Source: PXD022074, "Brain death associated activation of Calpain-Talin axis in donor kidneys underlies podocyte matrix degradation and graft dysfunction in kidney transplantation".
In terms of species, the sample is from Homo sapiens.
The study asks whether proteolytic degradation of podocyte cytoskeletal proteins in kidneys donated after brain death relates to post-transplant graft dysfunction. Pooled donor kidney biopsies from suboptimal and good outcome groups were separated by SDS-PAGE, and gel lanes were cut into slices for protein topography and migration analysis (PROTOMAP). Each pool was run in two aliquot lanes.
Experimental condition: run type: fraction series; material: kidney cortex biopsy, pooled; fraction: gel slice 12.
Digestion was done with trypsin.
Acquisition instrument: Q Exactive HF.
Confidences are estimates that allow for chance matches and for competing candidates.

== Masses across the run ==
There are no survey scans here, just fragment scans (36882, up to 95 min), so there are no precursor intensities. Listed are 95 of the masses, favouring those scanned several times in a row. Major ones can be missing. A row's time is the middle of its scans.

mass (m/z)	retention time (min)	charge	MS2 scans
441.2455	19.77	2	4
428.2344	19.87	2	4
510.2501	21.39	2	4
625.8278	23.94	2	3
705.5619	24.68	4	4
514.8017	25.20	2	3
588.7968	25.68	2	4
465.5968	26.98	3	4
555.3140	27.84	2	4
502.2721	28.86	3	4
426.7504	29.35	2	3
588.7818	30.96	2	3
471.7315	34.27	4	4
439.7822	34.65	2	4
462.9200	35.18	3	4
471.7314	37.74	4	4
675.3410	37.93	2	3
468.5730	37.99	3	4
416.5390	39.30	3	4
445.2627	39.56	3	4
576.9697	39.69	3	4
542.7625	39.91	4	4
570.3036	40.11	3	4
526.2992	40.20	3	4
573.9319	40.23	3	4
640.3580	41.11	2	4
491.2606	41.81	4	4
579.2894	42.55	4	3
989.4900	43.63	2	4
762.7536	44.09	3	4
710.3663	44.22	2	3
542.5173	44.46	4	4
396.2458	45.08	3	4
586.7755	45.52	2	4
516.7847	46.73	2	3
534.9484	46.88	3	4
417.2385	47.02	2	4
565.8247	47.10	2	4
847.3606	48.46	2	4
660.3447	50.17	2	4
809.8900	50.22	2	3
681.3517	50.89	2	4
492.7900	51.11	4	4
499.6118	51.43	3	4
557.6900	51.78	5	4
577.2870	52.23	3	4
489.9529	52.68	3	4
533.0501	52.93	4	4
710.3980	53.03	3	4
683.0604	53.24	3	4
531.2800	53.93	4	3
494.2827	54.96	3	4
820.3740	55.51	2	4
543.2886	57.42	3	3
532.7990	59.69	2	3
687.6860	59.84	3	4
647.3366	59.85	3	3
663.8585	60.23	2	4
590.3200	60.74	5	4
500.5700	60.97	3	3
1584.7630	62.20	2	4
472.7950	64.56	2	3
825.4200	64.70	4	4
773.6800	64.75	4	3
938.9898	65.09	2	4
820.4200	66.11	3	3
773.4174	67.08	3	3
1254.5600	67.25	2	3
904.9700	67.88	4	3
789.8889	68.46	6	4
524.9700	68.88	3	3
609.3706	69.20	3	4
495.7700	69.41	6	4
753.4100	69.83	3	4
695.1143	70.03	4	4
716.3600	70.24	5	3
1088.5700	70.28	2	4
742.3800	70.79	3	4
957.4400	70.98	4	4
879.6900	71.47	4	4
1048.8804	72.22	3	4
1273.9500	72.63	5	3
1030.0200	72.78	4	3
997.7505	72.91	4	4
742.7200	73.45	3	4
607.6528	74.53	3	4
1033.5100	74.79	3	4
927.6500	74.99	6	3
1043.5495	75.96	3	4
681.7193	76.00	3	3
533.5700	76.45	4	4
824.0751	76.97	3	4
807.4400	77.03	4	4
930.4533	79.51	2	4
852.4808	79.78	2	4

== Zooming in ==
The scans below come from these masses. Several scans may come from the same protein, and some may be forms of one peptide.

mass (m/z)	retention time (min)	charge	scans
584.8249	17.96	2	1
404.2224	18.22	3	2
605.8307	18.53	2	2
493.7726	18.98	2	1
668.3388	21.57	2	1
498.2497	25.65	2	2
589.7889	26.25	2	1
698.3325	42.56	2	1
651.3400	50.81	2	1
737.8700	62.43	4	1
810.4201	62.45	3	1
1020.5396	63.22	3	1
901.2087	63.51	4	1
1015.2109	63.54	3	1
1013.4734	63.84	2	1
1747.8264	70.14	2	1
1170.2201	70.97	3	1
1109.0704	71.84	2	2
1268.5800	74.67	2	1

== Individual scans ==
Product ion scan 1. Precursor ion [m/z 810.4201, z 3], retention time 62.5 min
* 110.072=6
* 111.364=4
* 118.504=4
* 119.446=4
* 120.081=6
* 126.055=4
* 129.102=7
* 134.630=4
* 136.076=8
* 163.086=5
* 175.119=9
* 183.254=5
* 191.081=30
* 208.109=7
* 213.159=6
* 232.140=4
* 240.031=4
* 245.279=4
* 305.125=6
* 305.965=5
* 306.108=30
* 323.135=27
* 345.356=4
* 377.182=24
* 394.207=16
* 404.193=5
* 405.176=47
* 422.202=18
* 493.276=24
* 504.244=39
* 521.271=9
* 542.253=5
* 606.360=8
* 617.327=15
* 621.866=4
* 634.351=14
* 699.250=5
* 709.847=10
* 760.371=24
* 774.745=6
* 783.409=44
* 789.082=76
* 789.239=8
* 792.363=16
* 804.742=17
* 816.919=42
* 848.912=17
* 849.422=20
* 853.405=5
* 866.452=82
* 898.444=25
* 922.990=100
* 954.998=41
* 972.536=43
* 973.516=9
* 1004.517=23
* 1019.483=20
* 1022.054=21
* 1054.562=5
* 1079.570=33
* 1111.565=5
Candidate sequences: none found

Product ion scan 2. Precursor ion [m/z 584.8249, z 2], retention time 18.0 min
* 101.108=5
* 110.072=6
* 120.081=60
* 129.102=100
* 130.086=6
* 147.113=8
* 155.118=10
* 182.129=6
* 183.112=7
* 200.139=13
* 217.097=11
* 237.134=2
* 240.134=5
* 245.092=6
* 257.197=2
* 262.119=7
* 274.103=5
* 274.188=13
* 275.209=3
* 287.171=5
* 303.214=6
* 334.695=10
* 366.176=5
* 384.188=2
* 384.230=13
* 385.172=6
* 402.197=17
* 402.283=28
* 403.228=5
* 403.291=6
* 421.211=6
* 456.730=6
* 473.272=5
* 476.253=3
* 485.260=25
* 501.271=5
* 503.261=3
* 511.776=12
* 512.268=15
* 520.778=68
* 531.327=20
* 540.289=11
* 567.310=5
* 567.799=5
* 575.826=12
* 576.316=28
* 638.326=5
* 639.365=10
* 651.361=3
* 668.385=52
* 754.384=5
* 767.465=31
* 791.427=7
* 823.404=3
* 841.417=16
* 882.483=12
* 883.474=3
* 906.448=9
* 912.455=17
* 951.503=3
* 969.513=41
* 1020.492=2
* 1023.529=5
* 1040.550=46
Candidate sequences:
* KASDVHEVRK	very high
From: Pyruvate kinase PKM (PKM, P14618)
Annotation: 147.113: y1, 303.214: y2, 402.283: y3, 531.327: y4, 668.385: y5, 334.695: y5^2+, 384.230: y6^2+, 882.483: y7, 969.513: y8, 485.260: y8^2+, 1040.550: y9, 520.778: y9^2+, 200.139: b2, 287.171: b3, 402.197: b4, 501.271: b5, 638.326: b6, 384.188: b7^2+, 511.776: b9^2+, 129.102: y1-H2O, 130.086: y1-NH3, 651.361: y5-NH3, 951.503: y8-H2O, 476.253: y8-H2O^2+, 1023.529: y9-NH3, 512.268: y9-NH3^2+, 182.129: b2-H2O, 183.112: b2-NH3, 385.172: b4-NH3, 503.261: b9-NH3^2+, 101.108: a1, 473.272: a5, 575.826: parent-H2O^2+, 576.316: parent-NH3^2+, 237.134: internal-VH, 274.103: internal-ASD, 366.176: internal-VHE, 110.072: imm H

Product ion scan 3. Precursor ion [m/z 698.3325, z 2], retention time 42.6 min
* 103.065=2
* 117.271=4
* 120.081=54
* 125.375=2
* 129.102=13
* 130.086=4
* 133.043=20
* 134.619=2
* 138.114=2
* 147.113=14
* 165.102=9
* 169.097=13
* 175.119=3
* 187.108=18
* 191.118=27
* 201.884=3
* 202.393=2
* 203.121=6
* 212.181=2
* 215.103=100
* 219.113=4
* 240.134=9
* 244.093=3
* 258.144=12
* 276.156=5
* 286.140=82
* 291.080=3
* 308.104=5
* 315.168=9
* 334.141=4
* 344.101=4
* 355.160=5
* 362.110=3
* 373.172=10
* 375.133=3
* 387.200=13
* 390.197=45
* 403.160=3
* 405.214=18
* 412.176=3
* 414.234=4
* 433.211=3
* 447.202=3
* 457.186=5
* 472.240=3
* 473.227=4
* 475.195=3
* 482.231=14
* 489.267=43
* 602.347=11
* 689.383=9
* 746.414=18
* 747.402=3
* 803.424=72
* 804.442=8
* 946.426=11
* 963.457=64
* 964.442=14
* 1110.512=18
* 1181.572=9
Candidate sequences:
* VDAFC[Carbamidomethyl]GGSIVNEK	very high
From: Coagulation factor IX (F9, P00740)
Annotation: 147.113: y1, 276.156: y2, 390.197: y3, 489.267: y4, 602.347: y5, 689.383: y6, 746.414: y7, 803.424: y8, 963.457: y9, 482.231: y9^2+, 1110.512: y10, 1181.572: y11, 215.103: b2, 286.140: b3, 433.211: b4, 129.102: y1-H2O, 130.086: y1-NH3, 373.172: y3-NH3, 472.240: y4-NH3, 946.426: y9-NH3, 473.227: y9-H2O^2+, 187.108: a2, 258.144: a3, 405.214: a4, 191.118: internal-AF-CO, 219.113: internal-AF, 244.093: internal-NE, 308.104: internal-FC[Carbamidomethyl], 315.168: internal-GGSI, 334.141: internal-DAF, 414.234: internal-SIVN, 120.081: imm F, 133.043: imm C(cam)

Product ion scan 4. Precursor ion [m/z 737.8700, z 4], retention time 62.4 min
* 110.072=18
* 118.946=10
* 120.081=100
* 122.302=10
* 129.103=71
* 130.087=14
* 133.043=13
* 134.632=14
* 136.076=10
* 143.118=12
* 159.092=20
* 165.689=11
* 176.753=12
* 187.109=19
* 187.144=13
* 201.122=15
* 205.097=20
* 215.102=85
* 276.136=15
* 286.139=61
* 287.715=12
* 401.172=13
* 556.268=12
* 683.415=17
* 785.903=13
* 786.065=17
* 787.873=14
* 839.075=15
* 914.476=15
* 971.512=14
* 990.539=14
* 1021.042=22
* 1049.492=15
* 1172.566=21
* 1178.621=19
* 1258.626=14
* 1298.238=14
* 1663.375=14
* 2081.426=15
Candidate sequences:
* VDAFC[Carbamidomethyl]GGSIVNEKWIVTAAHC[Carbamidomethyl]VETGVK as its M+1 isotope	high
From: Coagulation factor IX (F9, P00740)
Annotation: 1172.566: y11, 785.903: y14^2+, 914.476: y16^2+, 971.512: y17^2+, 1021.042: y18^2+, 839.075: y23^3+, 215.102: b2, 286.139: b3, 129.103: y1-H2O, 130.087: y1-NH3, 187.109: a2, 201.122: internal-SI, 110.072: imm H, 120.081: imm F, 133.043: imm C(cam), 159.092: imm W

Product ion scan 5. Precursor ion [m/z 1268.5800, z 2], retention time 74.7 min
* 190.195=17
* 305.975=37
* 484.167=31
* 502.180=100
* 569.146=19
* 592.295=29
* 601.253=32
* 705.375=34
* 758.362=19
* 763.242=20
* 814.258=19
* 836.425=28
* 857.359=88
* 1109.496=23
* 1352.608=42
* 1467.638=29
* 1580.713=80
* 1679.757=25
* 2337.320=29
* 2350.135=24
Candidate sequences:
* [Acetyl]-AEGSDVANAVLDGADC[Carbamidomethyl]IMLSGETAK	low
From: Pyruvate kinase PKM (PKM, P14618), if the peptide is right
Annotation: 592.295: y6, 705.375: y7, 836.425: y8, 1352.608: y13, 1467.638: y14, 1580.713: y15, 502.180: b5, 601.253: b6, 857.359: b9, 484.167: b5-H2O

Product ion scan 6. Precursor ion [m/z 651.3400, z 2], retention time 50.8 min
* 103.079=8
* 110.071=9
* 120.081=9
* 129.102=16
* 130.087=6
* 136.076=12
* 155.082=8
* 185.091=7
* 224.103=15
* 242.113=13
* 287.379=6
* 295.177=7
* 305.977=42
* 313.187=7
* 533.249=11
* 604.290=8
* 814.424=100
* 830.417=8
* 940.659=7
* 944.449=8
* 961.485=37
Candidate sequences:
* GPSVFPLAPC[Carbamidomethyl]SR[Methyl]	high
From: Immunoglobulin heavy constant gamma 3 (IGHG3, P01860) (or a close relative)
Annotation: 533.249: y4, 604.290: y5, 814.424: y7, 961.485: y8, 155.082: b2, 242.113: b3, 224.103: b3-H2O, 185.091: internal-PS, 120.081: imm F

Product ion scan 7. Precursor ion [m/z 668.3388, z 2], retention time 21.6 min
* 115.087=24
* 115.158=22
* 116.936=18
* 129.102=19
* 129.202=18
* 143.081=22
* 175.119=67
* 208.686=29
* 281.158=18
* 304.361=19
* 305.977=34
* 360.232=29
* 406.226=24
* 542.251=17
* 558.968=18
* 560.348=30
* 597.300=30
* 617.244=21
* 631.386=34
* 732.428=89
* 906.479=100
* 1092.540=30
Candidate sequences:
* AATGEC[Propionamide]TATVGKR	high
From: Kininogen-1 (KNG1, P01042)
Annotation: 175.119: y1, 360.232: y3, 560.348: y5, 631.386: y6, 732.428: y7, 906.479: y8, 1092.540: y10, 597.300: y11^2+, 143.081: b2, 115.087: a2

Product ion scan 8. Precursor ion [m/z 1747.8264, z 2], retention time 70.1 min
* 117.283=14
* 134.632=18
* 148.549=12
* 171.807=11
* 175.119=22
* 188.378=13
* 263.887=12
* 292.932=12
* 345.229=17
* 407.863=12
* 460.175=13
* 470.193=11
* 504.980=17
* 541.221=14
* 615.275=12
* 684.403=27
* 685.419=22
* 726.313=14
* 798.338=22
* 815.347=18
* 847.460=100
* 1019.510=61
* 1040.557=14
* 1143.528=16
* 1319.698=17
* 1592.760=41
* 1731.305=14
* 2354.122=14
Candidate sequences:
* AEGSDVANAVLDGADC[Carbamidomethyl]IMLSGETAKGDYPLEAVR	low
From: Pyruvate kinase PKM (PKM, P14618), if the peptide is right
Annotation: 175.119: y1, 345.229: y3, 684.403: y6, 847.460: y7, 1019.510: y9, 1319.698: y12, 460.175: b5, 815.347: b9, 541.221: b6-H2O, 726.313: b8-H2O, 798.338: b9-NH3

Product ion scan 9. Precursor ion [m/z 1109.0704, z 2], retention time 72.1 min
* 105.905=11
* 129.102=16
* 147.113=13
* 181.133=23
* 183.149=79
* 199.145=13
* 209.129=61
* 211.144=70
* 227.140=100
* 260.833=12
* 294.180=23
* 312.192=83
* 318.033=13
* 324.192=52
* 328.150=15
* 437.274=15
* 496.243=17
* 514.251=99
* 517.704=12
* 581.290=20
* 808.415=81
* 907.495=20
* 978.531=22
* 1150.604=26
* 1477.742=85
Candidate sequences:
* [Acetyl]-LAPITSDPTEATAVGAVEASFK	high
From: Pyruvate kinase PKM (PKM, P14618)
Annotation: 147.113: y1, 294.180: y2, 581.290: y5, 808.415: y8, 907.495: y9, 978.531: y10, 1150.604: y12, 1477.742: y15, 227.140: b2, 324.192: b3, 437.274: b4, 129.102: y1-H2O, 209.129: b2-H2O, 199.145: a2, 183.149: internal-PI-CO, 211.144: internal-PI, 312.192: internal-PIT, 328.150: internal-PTE, 514.251: internal-PITSD

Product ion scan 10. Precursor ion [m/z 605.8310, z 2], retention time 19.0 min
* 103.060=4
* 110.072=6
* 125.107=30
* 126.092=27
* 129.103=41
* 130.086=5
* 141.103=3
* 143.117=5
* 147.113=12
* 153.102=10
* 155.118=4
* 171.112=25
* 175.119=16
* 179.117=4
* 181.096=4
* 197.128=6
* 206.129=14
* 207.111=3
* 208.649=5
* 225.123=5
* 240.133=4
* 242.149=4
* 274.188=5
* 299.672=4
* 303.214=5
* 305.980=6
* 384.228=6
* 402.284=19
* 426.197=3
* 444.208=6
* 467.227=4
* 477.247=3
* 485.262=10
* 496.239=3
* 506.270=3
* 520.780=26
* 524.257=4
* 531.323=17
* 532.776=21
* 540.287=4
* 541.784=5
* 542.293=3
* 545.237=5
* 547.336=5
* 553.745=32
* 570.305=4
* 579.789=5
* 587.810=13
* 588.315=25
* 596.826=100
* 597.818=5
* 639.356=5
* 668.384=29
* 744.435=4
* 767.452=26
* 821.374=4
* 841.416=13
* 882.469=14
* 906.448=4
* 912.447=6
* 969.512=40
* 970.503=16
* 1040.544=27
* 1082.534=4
Relative to scan 2, this peptide measures about 42.01 Da heavier. Recurring here: that scan's y4, y5, y6^2+, y7, y8, y8^2+, y9 and y9^2+. Moved by the same mass, divided by the ion's charge: that scan's b2 to 242.149, b4 to 444.208, b9^2+ to 532.776.
Candidate sequences:
* [Acetyl]-KASDVHEVRK	high
From: Pyruvate kinase PKM (PKM, P14618)
Annotation: 147.113: y1, 303.214: y2, 402.284: y3, 531.323: y4, 668.384: y5, 767.452: y6, 384.228: y6^2+, 882.469: y7, 969.512: y8, 485.262: y8^2+, 1040.544: y9, 520.780: y9^2+, 171.112: b1, 242.149: b2, 444.208: b4, 532.776: b9^2+, 129.103: y1-H2O, 130.086: y1-NH3, 225.123: b2-NH3, 426.197: b4-H2O, 524.257: b9-NH3^2+, 143.117: a1, 596.826: parent-H2O^2+, 110.072: imm H

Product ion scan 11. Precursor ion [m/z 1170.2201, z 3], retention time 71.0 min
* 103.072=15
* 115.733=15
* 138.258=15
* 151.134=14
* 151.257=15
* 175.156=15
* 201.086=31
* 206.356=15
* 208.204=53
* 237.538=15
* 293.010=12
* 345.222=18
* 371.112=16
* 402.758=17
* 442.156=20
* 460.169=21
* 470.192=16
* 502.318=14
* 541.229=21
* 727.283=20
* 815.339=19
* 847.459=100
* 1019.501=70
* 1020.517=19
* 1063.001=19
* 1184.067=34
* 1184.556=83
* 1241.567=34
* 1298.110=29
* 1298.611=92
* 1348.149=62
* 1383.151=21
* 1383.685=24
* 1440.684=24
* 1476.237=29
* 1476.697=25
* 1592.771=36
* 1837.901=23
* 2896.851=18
Candidate sequences: no peptide assigned

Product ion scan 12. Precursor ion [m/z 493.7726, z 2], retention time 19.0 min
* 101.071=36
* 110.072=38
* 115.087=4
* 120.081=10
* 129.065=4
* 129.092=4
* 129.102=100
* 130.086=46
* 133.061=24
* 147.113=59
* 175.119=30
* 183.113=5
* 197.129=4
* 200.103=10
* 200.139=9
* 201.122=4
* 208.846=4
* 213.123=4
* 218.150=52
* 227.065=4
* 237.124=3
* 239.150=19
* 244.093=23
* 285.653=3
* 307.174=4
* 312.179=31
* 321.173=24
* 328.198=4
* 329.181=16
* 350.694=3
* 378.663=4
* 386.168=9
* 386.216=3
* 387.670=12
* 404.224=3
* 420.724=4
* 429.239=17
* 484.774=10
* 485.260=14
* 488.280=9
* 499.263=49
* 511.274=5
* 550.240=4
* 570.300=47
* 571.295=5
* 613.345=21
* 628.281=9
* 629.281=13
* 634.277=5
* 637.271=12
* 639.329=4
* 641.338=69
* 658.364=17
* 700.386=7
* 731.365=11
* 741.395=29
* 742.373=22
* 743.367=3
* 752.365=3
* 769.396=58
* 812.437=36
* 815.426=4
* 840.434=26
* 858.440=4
Candidate sequences:
* VRGADAAQAK	very high
From: Polypeptide N-acetylgalactosaminyltransferase 2 (GALNT2, Q10471)
Annotation: 147.113: y1, 218.150: y2, 488.280: y5, 731.365: y8, 499.263: b5, 570.300: b6, 285.653: b6^2+, 641.338: b7, 321.173: b7^2+, 769.396: b8, 840.434: b9, 420.724: b9^2+, 129.102: y1-H2O, 130.086: y1-NH3, 200.139: y2-H2O, 201.122: y2-NH3, 328.198: y3-H2O, 329.181: y3-NH3, 239.150: b2-NH3, 752.365: b8-NH3, 613.345: a7, 812.437: a9, 485.260: parent-NH3^2+, 129.065: internal-GA, 200.103: internal-AQ, 244.093: internal-GAD, 386.168: internal-DAAQ, 101.071: imm Q

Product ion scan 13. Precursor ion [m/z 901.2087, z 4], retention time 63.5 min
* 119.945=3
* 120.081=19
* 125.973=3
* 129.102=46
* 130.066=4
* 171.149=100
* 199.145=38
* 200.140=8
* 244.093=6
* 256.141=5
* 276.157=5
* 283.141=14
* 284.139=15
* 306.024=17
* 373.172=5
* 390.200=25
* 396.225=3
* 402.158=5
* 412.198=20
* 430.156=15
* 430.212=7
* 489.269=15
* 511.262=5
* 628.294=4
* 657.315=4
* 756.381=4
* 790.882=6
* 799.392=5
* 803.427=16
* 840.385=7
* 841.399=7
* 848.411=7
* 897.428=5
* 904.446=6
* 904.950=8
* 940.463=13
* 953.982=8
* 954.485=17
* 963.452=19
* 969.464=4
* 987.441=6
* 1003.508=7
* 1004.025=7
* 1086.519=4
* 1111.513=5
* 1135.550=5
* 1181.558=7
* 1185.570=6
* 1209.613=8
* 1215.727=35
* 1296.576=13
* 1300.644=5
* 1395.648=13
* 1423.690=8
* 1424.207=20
Relative to scan 3, this peptide measures about 2206.16 Da heavier. Shared peaks include scan 3's y2, y3, y4, y8, y9 and y11.
Candidate sequences:
* VVGGEDAKPGQFPWQVVLNGKVDAFC[Carbamidomethyl]GGSIVNEK	high
From: Coagulation factor IX (F9, P00740)
Annotation: 276.157: y2, 390.200: y3, 489.269: y4, 803.427: y8, 963.452: y9, 1181.558: y11, 1296.576: y12, 1395.648: y13, 790.882: y15^2+, 904.446: y17^2+, 953.982: y18^2+, 1003.508: y19^2+, 1423.690: y26^2+, 199.145: b2, 628.294: b7, 756.381: b8, 1185.570: b12, 848.411: b16^2+, 954.485: b18^2+, 129.102: y1-H2O, 130.066: y2-NH3^2+, 373.172: y3-NH3, 171.149: a2, 244.093: internal-NE, 256.141: internal-PW-CO, 284.139: internal-PW, 412.198: internal-PWQ, 511.262: internal-PWQV, 120.081: imm F, 904.950: y17^2+ iso1

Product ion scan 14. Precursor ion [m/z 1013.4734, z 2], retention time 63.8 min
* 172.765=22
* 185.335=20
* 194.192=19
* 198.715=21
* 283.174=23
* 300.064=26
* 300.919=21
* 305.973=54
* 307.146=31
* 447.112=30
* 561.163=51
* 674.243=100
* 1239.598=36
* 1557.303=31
Candidate sequences:
* [Acetyl]-C[Carbamidomethyl]DENILWLDYKNIC[Carbamidomethyl]K	low
From: Pyruvate kinase PKM (PKM, P14618), if the peptide is right
Annotation: 307.146: y2, 1239.598: y9, 447.112: b3, 561.163: b4, 674.243: b5, 300.064: b2-H2O

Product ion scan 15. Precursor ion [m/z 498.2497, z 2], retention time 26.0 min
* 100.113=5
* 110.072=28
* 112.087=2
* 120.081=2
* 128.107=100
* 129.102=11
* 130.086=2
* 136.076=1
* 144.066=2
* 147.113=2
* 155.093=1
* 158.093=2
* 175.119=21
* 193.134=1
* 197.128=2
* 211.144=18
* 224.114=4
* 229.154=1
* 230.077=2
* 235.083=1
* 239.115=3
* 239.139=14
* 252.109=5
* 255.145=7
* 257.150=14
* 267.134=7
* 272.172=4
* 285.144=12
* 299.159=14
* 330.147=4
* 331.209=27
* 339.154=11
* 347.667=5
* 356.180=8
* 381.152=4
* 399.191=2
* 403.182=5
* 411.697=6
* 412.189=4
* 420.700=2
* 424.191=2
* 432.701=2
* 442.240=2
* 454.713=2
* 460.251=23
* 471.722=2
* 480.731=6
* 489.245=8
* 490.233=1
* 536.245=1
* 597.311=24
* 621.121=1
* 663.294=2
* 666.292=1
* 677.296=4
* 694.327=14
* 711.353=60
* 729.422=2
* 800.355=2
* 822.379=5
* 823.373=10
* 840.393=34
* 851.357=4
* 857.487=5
Candidate sequences:
* [Acetyl]-IENHEGVR	high
From: Pyruvate kinase PKM (PKM, P14618)
Annotation: 175.119: y1, 331.209: y3, 460.251: y4, 597.311: y5, 299.159: y5^2+, 711.353: y6, 356.180: y6^2+, 840.393: y7, 420.700: y7^2+, 285.144: b2, 399.191: b3, 536.245: b4, 158.093: y1-NH3, 442.240: y4-H2O, 694.327: y6-NH3, 347.667: y6-NH3^2+, 822.379: y7-H2O, 823.373: y7-NH3, 411.697: y7-H2O^2+, 412.189: y7-NH3^2+, 267.134: b2-H2O, 128.107: a1, 257.150: a2, 489.245: parent-H2O^2+, 224.114: internal-NH-CO, 252.109: internal-NH, 381.152: internal-ENH, 110.072: imm H, 112.087: imm R-NH3

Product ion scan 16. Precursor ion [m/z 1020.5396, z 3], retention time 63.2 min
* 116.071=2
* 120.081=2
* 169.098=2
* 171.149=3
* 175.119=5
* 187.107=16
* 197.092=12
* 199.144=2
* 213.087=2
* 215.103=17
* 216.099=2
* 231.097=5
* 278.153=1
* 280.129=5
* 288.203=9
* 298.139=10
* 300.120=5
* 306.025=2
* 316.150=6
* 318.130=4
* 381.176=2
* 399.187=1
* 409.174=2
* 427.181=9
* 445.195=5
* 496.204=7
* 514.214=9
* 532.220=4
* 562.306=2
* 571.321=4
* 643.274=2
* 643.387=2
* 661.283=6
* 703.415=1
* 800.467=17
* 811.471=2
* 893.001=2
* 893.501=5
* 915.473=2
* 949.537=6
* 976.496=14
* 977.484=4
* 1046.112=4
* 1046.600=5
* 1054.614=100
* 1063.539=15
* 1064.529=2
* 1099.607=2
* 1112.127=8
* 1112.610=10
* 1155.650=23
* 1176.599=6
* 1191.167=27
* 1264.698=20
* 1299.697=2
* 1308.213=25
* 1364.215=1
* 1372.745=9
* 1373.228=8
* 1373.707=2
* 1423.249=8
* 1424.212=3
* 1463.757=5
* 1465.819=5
Candidate sequences:
* [Acetyl]-TATESFASDPILYRPVAVALDTKGPEIR	high
From: Pyruvate kinase PKM (PKM, P14618)
Annotation: 175.119: y1, 288.203: y2, 571.321: y5, 800.467: y7, 915.473: y8, 1099.607: y10, 1465.819: y14, 811.471: y15^2+, 893.001: y16^2+, 949.537: y17^2+, 1054.614: y19^2+, 1112.127: y20^2+, 1155.650: y21^2+, 1191.167: y22^2+, 1264.698: y23^2+, 1308.213: y24^2+, 1372.745: y25^2+, 1423.249: y26^2+, 215.103: b2, 316.150: b3, 445.195: b4, 532.220: b5, 1046.112: y19-NH3^2+, 1299.697: y24-NH3^2+, 1364.215: y25-NH3^2+, 197.092: b2-H2O, 298.139: b3-H2O, 427.181: b4-H2O, 514.214: b5-H2O, 661.283: b6-H2O, 116.071: a1, 187.107: a2, 213.087: internal-DP, 231.097: internal-TE, 300.120: internal-SDP, 318.130: internal-TES, 120.081: imm F, 893.501: y16^2+ iso1

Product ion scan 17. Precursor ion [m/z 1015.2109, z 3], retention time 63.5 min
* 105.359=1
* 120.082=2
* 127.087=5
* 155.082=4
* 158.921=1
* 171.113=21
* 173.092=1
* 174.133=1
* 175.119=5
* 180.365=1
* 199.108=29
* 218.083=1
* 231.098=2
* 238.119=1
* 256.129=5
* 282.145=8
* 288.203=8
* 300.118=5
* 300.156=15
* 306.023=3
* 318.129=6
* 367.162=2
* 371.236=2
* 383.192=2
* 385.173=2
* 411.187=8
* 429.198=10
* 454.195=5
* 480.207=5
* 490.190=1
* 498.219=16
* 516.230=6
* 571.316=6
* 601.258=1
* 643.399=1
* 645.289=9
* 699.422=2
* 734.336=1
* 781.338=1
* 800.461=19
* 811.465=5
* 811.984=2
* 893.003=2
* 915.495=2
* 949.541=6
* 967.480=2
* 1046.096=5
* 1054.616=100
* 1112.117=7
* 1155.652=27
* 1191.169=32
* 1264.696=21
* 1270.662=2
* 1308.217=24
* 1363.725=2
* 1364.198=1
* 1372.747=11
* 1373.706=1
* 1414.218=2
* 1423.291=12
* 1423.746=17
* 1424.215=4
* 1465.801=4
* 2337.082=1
Compared with scan 16, the neutral mass is about 15.99 Da lighter. The peaks in common include scan 16's y17^2+, y19^2+, y20^2+, y21^2+, y22^2+, y23^2+, y24^2+ and y25^2+. Shifted by that mass: that scan's b3 to 300.156, b4 to 429.198, b5 to 516.230.
Candidate sequences:
* [Delta:H(2)C(2)]-TATESFASDPILYRPVAVALDTKGPEIR	moderate
From: Pyruvate kinase PKM (PKM, P14618), if the peptide is right
Annotation: 175.119: y1, 288.203: y2, 571.316: y5, 699.422: y6, 800.461: y7, 915.495: y8, 811.465: y15^2+, 893.003: y16^2+, 949.541: y17^2+, 1054.616: y19^2+, 1112.117: y20^2+, 1155.652: y21^2+, 1191.169: y22^2+, 1264.696: y23^2+, 1308.217: y24^2+, 1372.747: y25^2+, 199.108: b2, 300.156: b3, 429.198: b4, 516.230: b5, 734.336: b7, 1046.096: y19-NH3^2+, 1363.725: y25-H2O^2+, 282.145: b3-H2O, 411.187: b4-H2O, 498.219: b5-H2O, 645.289: b6-H2O, 171.113: a2, 127.087: internal-GP-CO, 155.082: internal-GP, 173.092: internal-AT, 231.098: internal-TE, 300.118: internal-SDP, 318.129: internal-TES, 120.082: imm F

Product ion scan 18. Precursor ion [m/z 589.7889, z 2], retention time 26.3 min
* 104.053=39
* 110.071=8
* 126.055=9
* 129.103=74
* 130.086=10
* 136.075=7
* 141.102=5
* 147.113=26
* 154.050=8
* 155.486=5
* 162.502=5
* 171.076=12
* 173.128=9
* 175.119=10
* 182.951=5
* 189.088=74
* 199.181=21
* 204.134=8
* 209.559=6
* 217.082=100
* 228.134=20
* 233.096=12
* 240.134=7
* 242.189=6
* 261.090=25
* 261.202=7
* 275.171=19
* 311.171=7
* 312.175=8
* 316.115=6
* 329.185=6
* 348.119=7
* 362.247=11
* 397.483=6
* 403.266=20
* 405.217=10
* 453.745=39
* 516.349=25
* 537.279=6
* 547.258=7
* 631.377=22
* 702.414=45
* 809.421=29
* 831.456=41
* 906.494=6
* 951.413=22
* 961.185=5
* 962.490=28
Candidate sequences:
* SEMEADIKAGK	very high
From: Protein PALS2 (PALS2, Q9NZW5)
Annotation: 147.113: y1, 204.134: y2, 275.171: y3, 403.266: y4, 516.349: y5, 631.377: y6, 702.414: y7, 831.456: y8, 962.490: y9, 217.082: b2, 348.119: b3, 129.103: y1-H2O, 130.086: y1-NH3, 189.088: a2, 233.096: internal-EM-CO, 261.090: internal-EM, 316.115: internal-EAD, 104.053: imm M

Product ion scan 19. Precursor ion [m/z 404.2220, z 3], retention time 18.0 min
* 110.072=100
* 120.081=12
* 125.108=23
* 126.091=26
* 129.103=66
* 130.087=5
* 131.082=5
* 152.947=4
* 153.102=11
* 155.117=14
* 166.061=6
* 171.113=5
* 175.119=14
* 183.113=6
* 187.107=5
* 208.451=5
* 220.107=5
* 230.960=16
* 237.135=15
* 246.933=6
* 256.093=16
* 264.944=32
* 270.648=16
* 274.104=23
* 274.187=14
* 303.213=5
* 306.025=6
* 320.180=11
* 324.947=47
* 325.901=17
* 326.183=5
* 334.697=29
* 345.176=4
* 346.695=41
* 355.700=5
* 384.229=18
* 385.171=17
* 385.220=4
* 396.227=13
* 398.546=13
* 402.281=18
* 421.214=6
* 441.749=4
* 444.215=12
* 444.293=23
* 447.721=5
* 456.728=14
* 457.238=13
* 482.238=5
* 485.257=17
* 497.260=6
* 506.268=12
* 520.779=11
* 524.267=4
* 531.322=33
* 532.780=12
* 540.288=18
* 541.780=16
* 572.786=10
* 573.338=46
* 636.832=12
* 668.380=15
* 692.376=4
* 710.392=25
Same neutral mass as scan 10, in a different charge state. The peaks in common include scan 10's b9^2+, y2, y3, y4, y5, y6^2+, y8^2+ and y9^2+.
Candidate sequences:
* [Acetyl]-KASDVHEVRK	low
From: Pyruvate kinase PKM (PKM, P14618), if the peptide is right
Annotation: 303.213: y2, 402.281: y3, 531.322: y4, 668.380: y5, 334.697: y5^2+, 384.229: y6^2+, 441.749: y7^2+, 485.257: y8^2+, 520.779: y9^2+, 171.113: b1, 444.215: b4, 532.780: b9^2+, 129.103: y1-H2O, 130.087: y1-NH3, 326.183: y5-NH3^2+, 524.267: b9-NH3^2+, 398.546: parent-NH3^3+, 256.093: internal-ASD-H2O, 274.104: internal-ASD, 385.220: internal-EVR, 110.072: imm H

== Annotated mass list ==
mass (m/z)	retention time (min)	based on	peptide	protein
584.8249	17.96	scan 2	KASDVHEVRK	PKM
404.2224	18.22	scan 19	[Acetyl]-KASDVHEVRK (uncertain)	PKM, if the peptide is right
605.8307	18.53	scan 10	[Acetyl]-KASDVHEVRK	PKM
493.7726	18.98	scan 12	VRGADAAQAK	GALNT2
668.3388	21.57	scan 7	AATGEC[Propionamide]TATVGKR	KNG1
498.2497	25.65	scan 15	[Acetyl]-IENHEGVR	PKM
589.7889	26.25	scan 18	SEMEADIKAGK	PALS2
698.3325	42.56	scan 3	VDAFC[Carbamidomethyl]GGSIVNEK	F9
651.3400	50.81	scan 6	GPSVFPLAPC[Carbamidomethyl]SR[Methyl]	IGHG3 (or a close relative)
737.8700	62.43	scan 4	VDAFC[Carbamidomethyl]GGSIVNEKWIVTAAHC[Carbamidomethyl]VETGVK as its M+1 isotope	F9
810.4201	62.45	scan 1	unknown	-
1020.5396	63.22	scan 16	[Acetyl]-TATESFASDPILYRPVAVALDTKGPEIR	PKM
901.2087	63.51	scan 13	VVGGEDAKPGQFPWQVVLNGKVDAFC[Carbamidomethyl]GGSIVNEK	F9
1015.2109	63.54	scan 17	[Delta:H(2)C(2)]-TATESFASDPILYRPVAVALDTKGPEIR (uncertain)	PKM, if the peptide is right
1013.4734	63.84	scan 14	[Acetyl]-C[Carbamidomethyl]DENILWLDYKNIC[Carbamidomethyl]K (only a guess)	PKM, if the peptide is right
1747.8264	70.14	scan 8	AEGSDVANAVLDGADC[Carbamidomethyl]IMLSGETAKGDYPLEAVR (uncertain)	PKM, if the peptide is right
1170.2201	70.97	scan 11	unknown	-
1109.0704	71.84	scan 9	[Acetyl]-LAPITSDPTEATAVGAVEASFK	PKM
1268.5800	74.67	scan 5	[Acetyl]-AEGSDVANAVLDGADC[Carbamidomethyl]IMLSGETAK (only a guess)	PKM, if the peptide is right

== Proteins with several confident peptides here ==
- Scans 2, 9, 10, 15 and 16: 4 peptides of Pyruvate kinase PKM (PKM, P14618). These scans cover residues 93-120, 247-256, 271-278 and 401-422 of its 531 residues. Scans 5, 8, 14, 17 and 19 may belong here too.
- Scans 3, 4 and 13: 3 peptides of Coagulation factor IX (F9, P00740). These scans cover residues 227-274 of its 461 residues.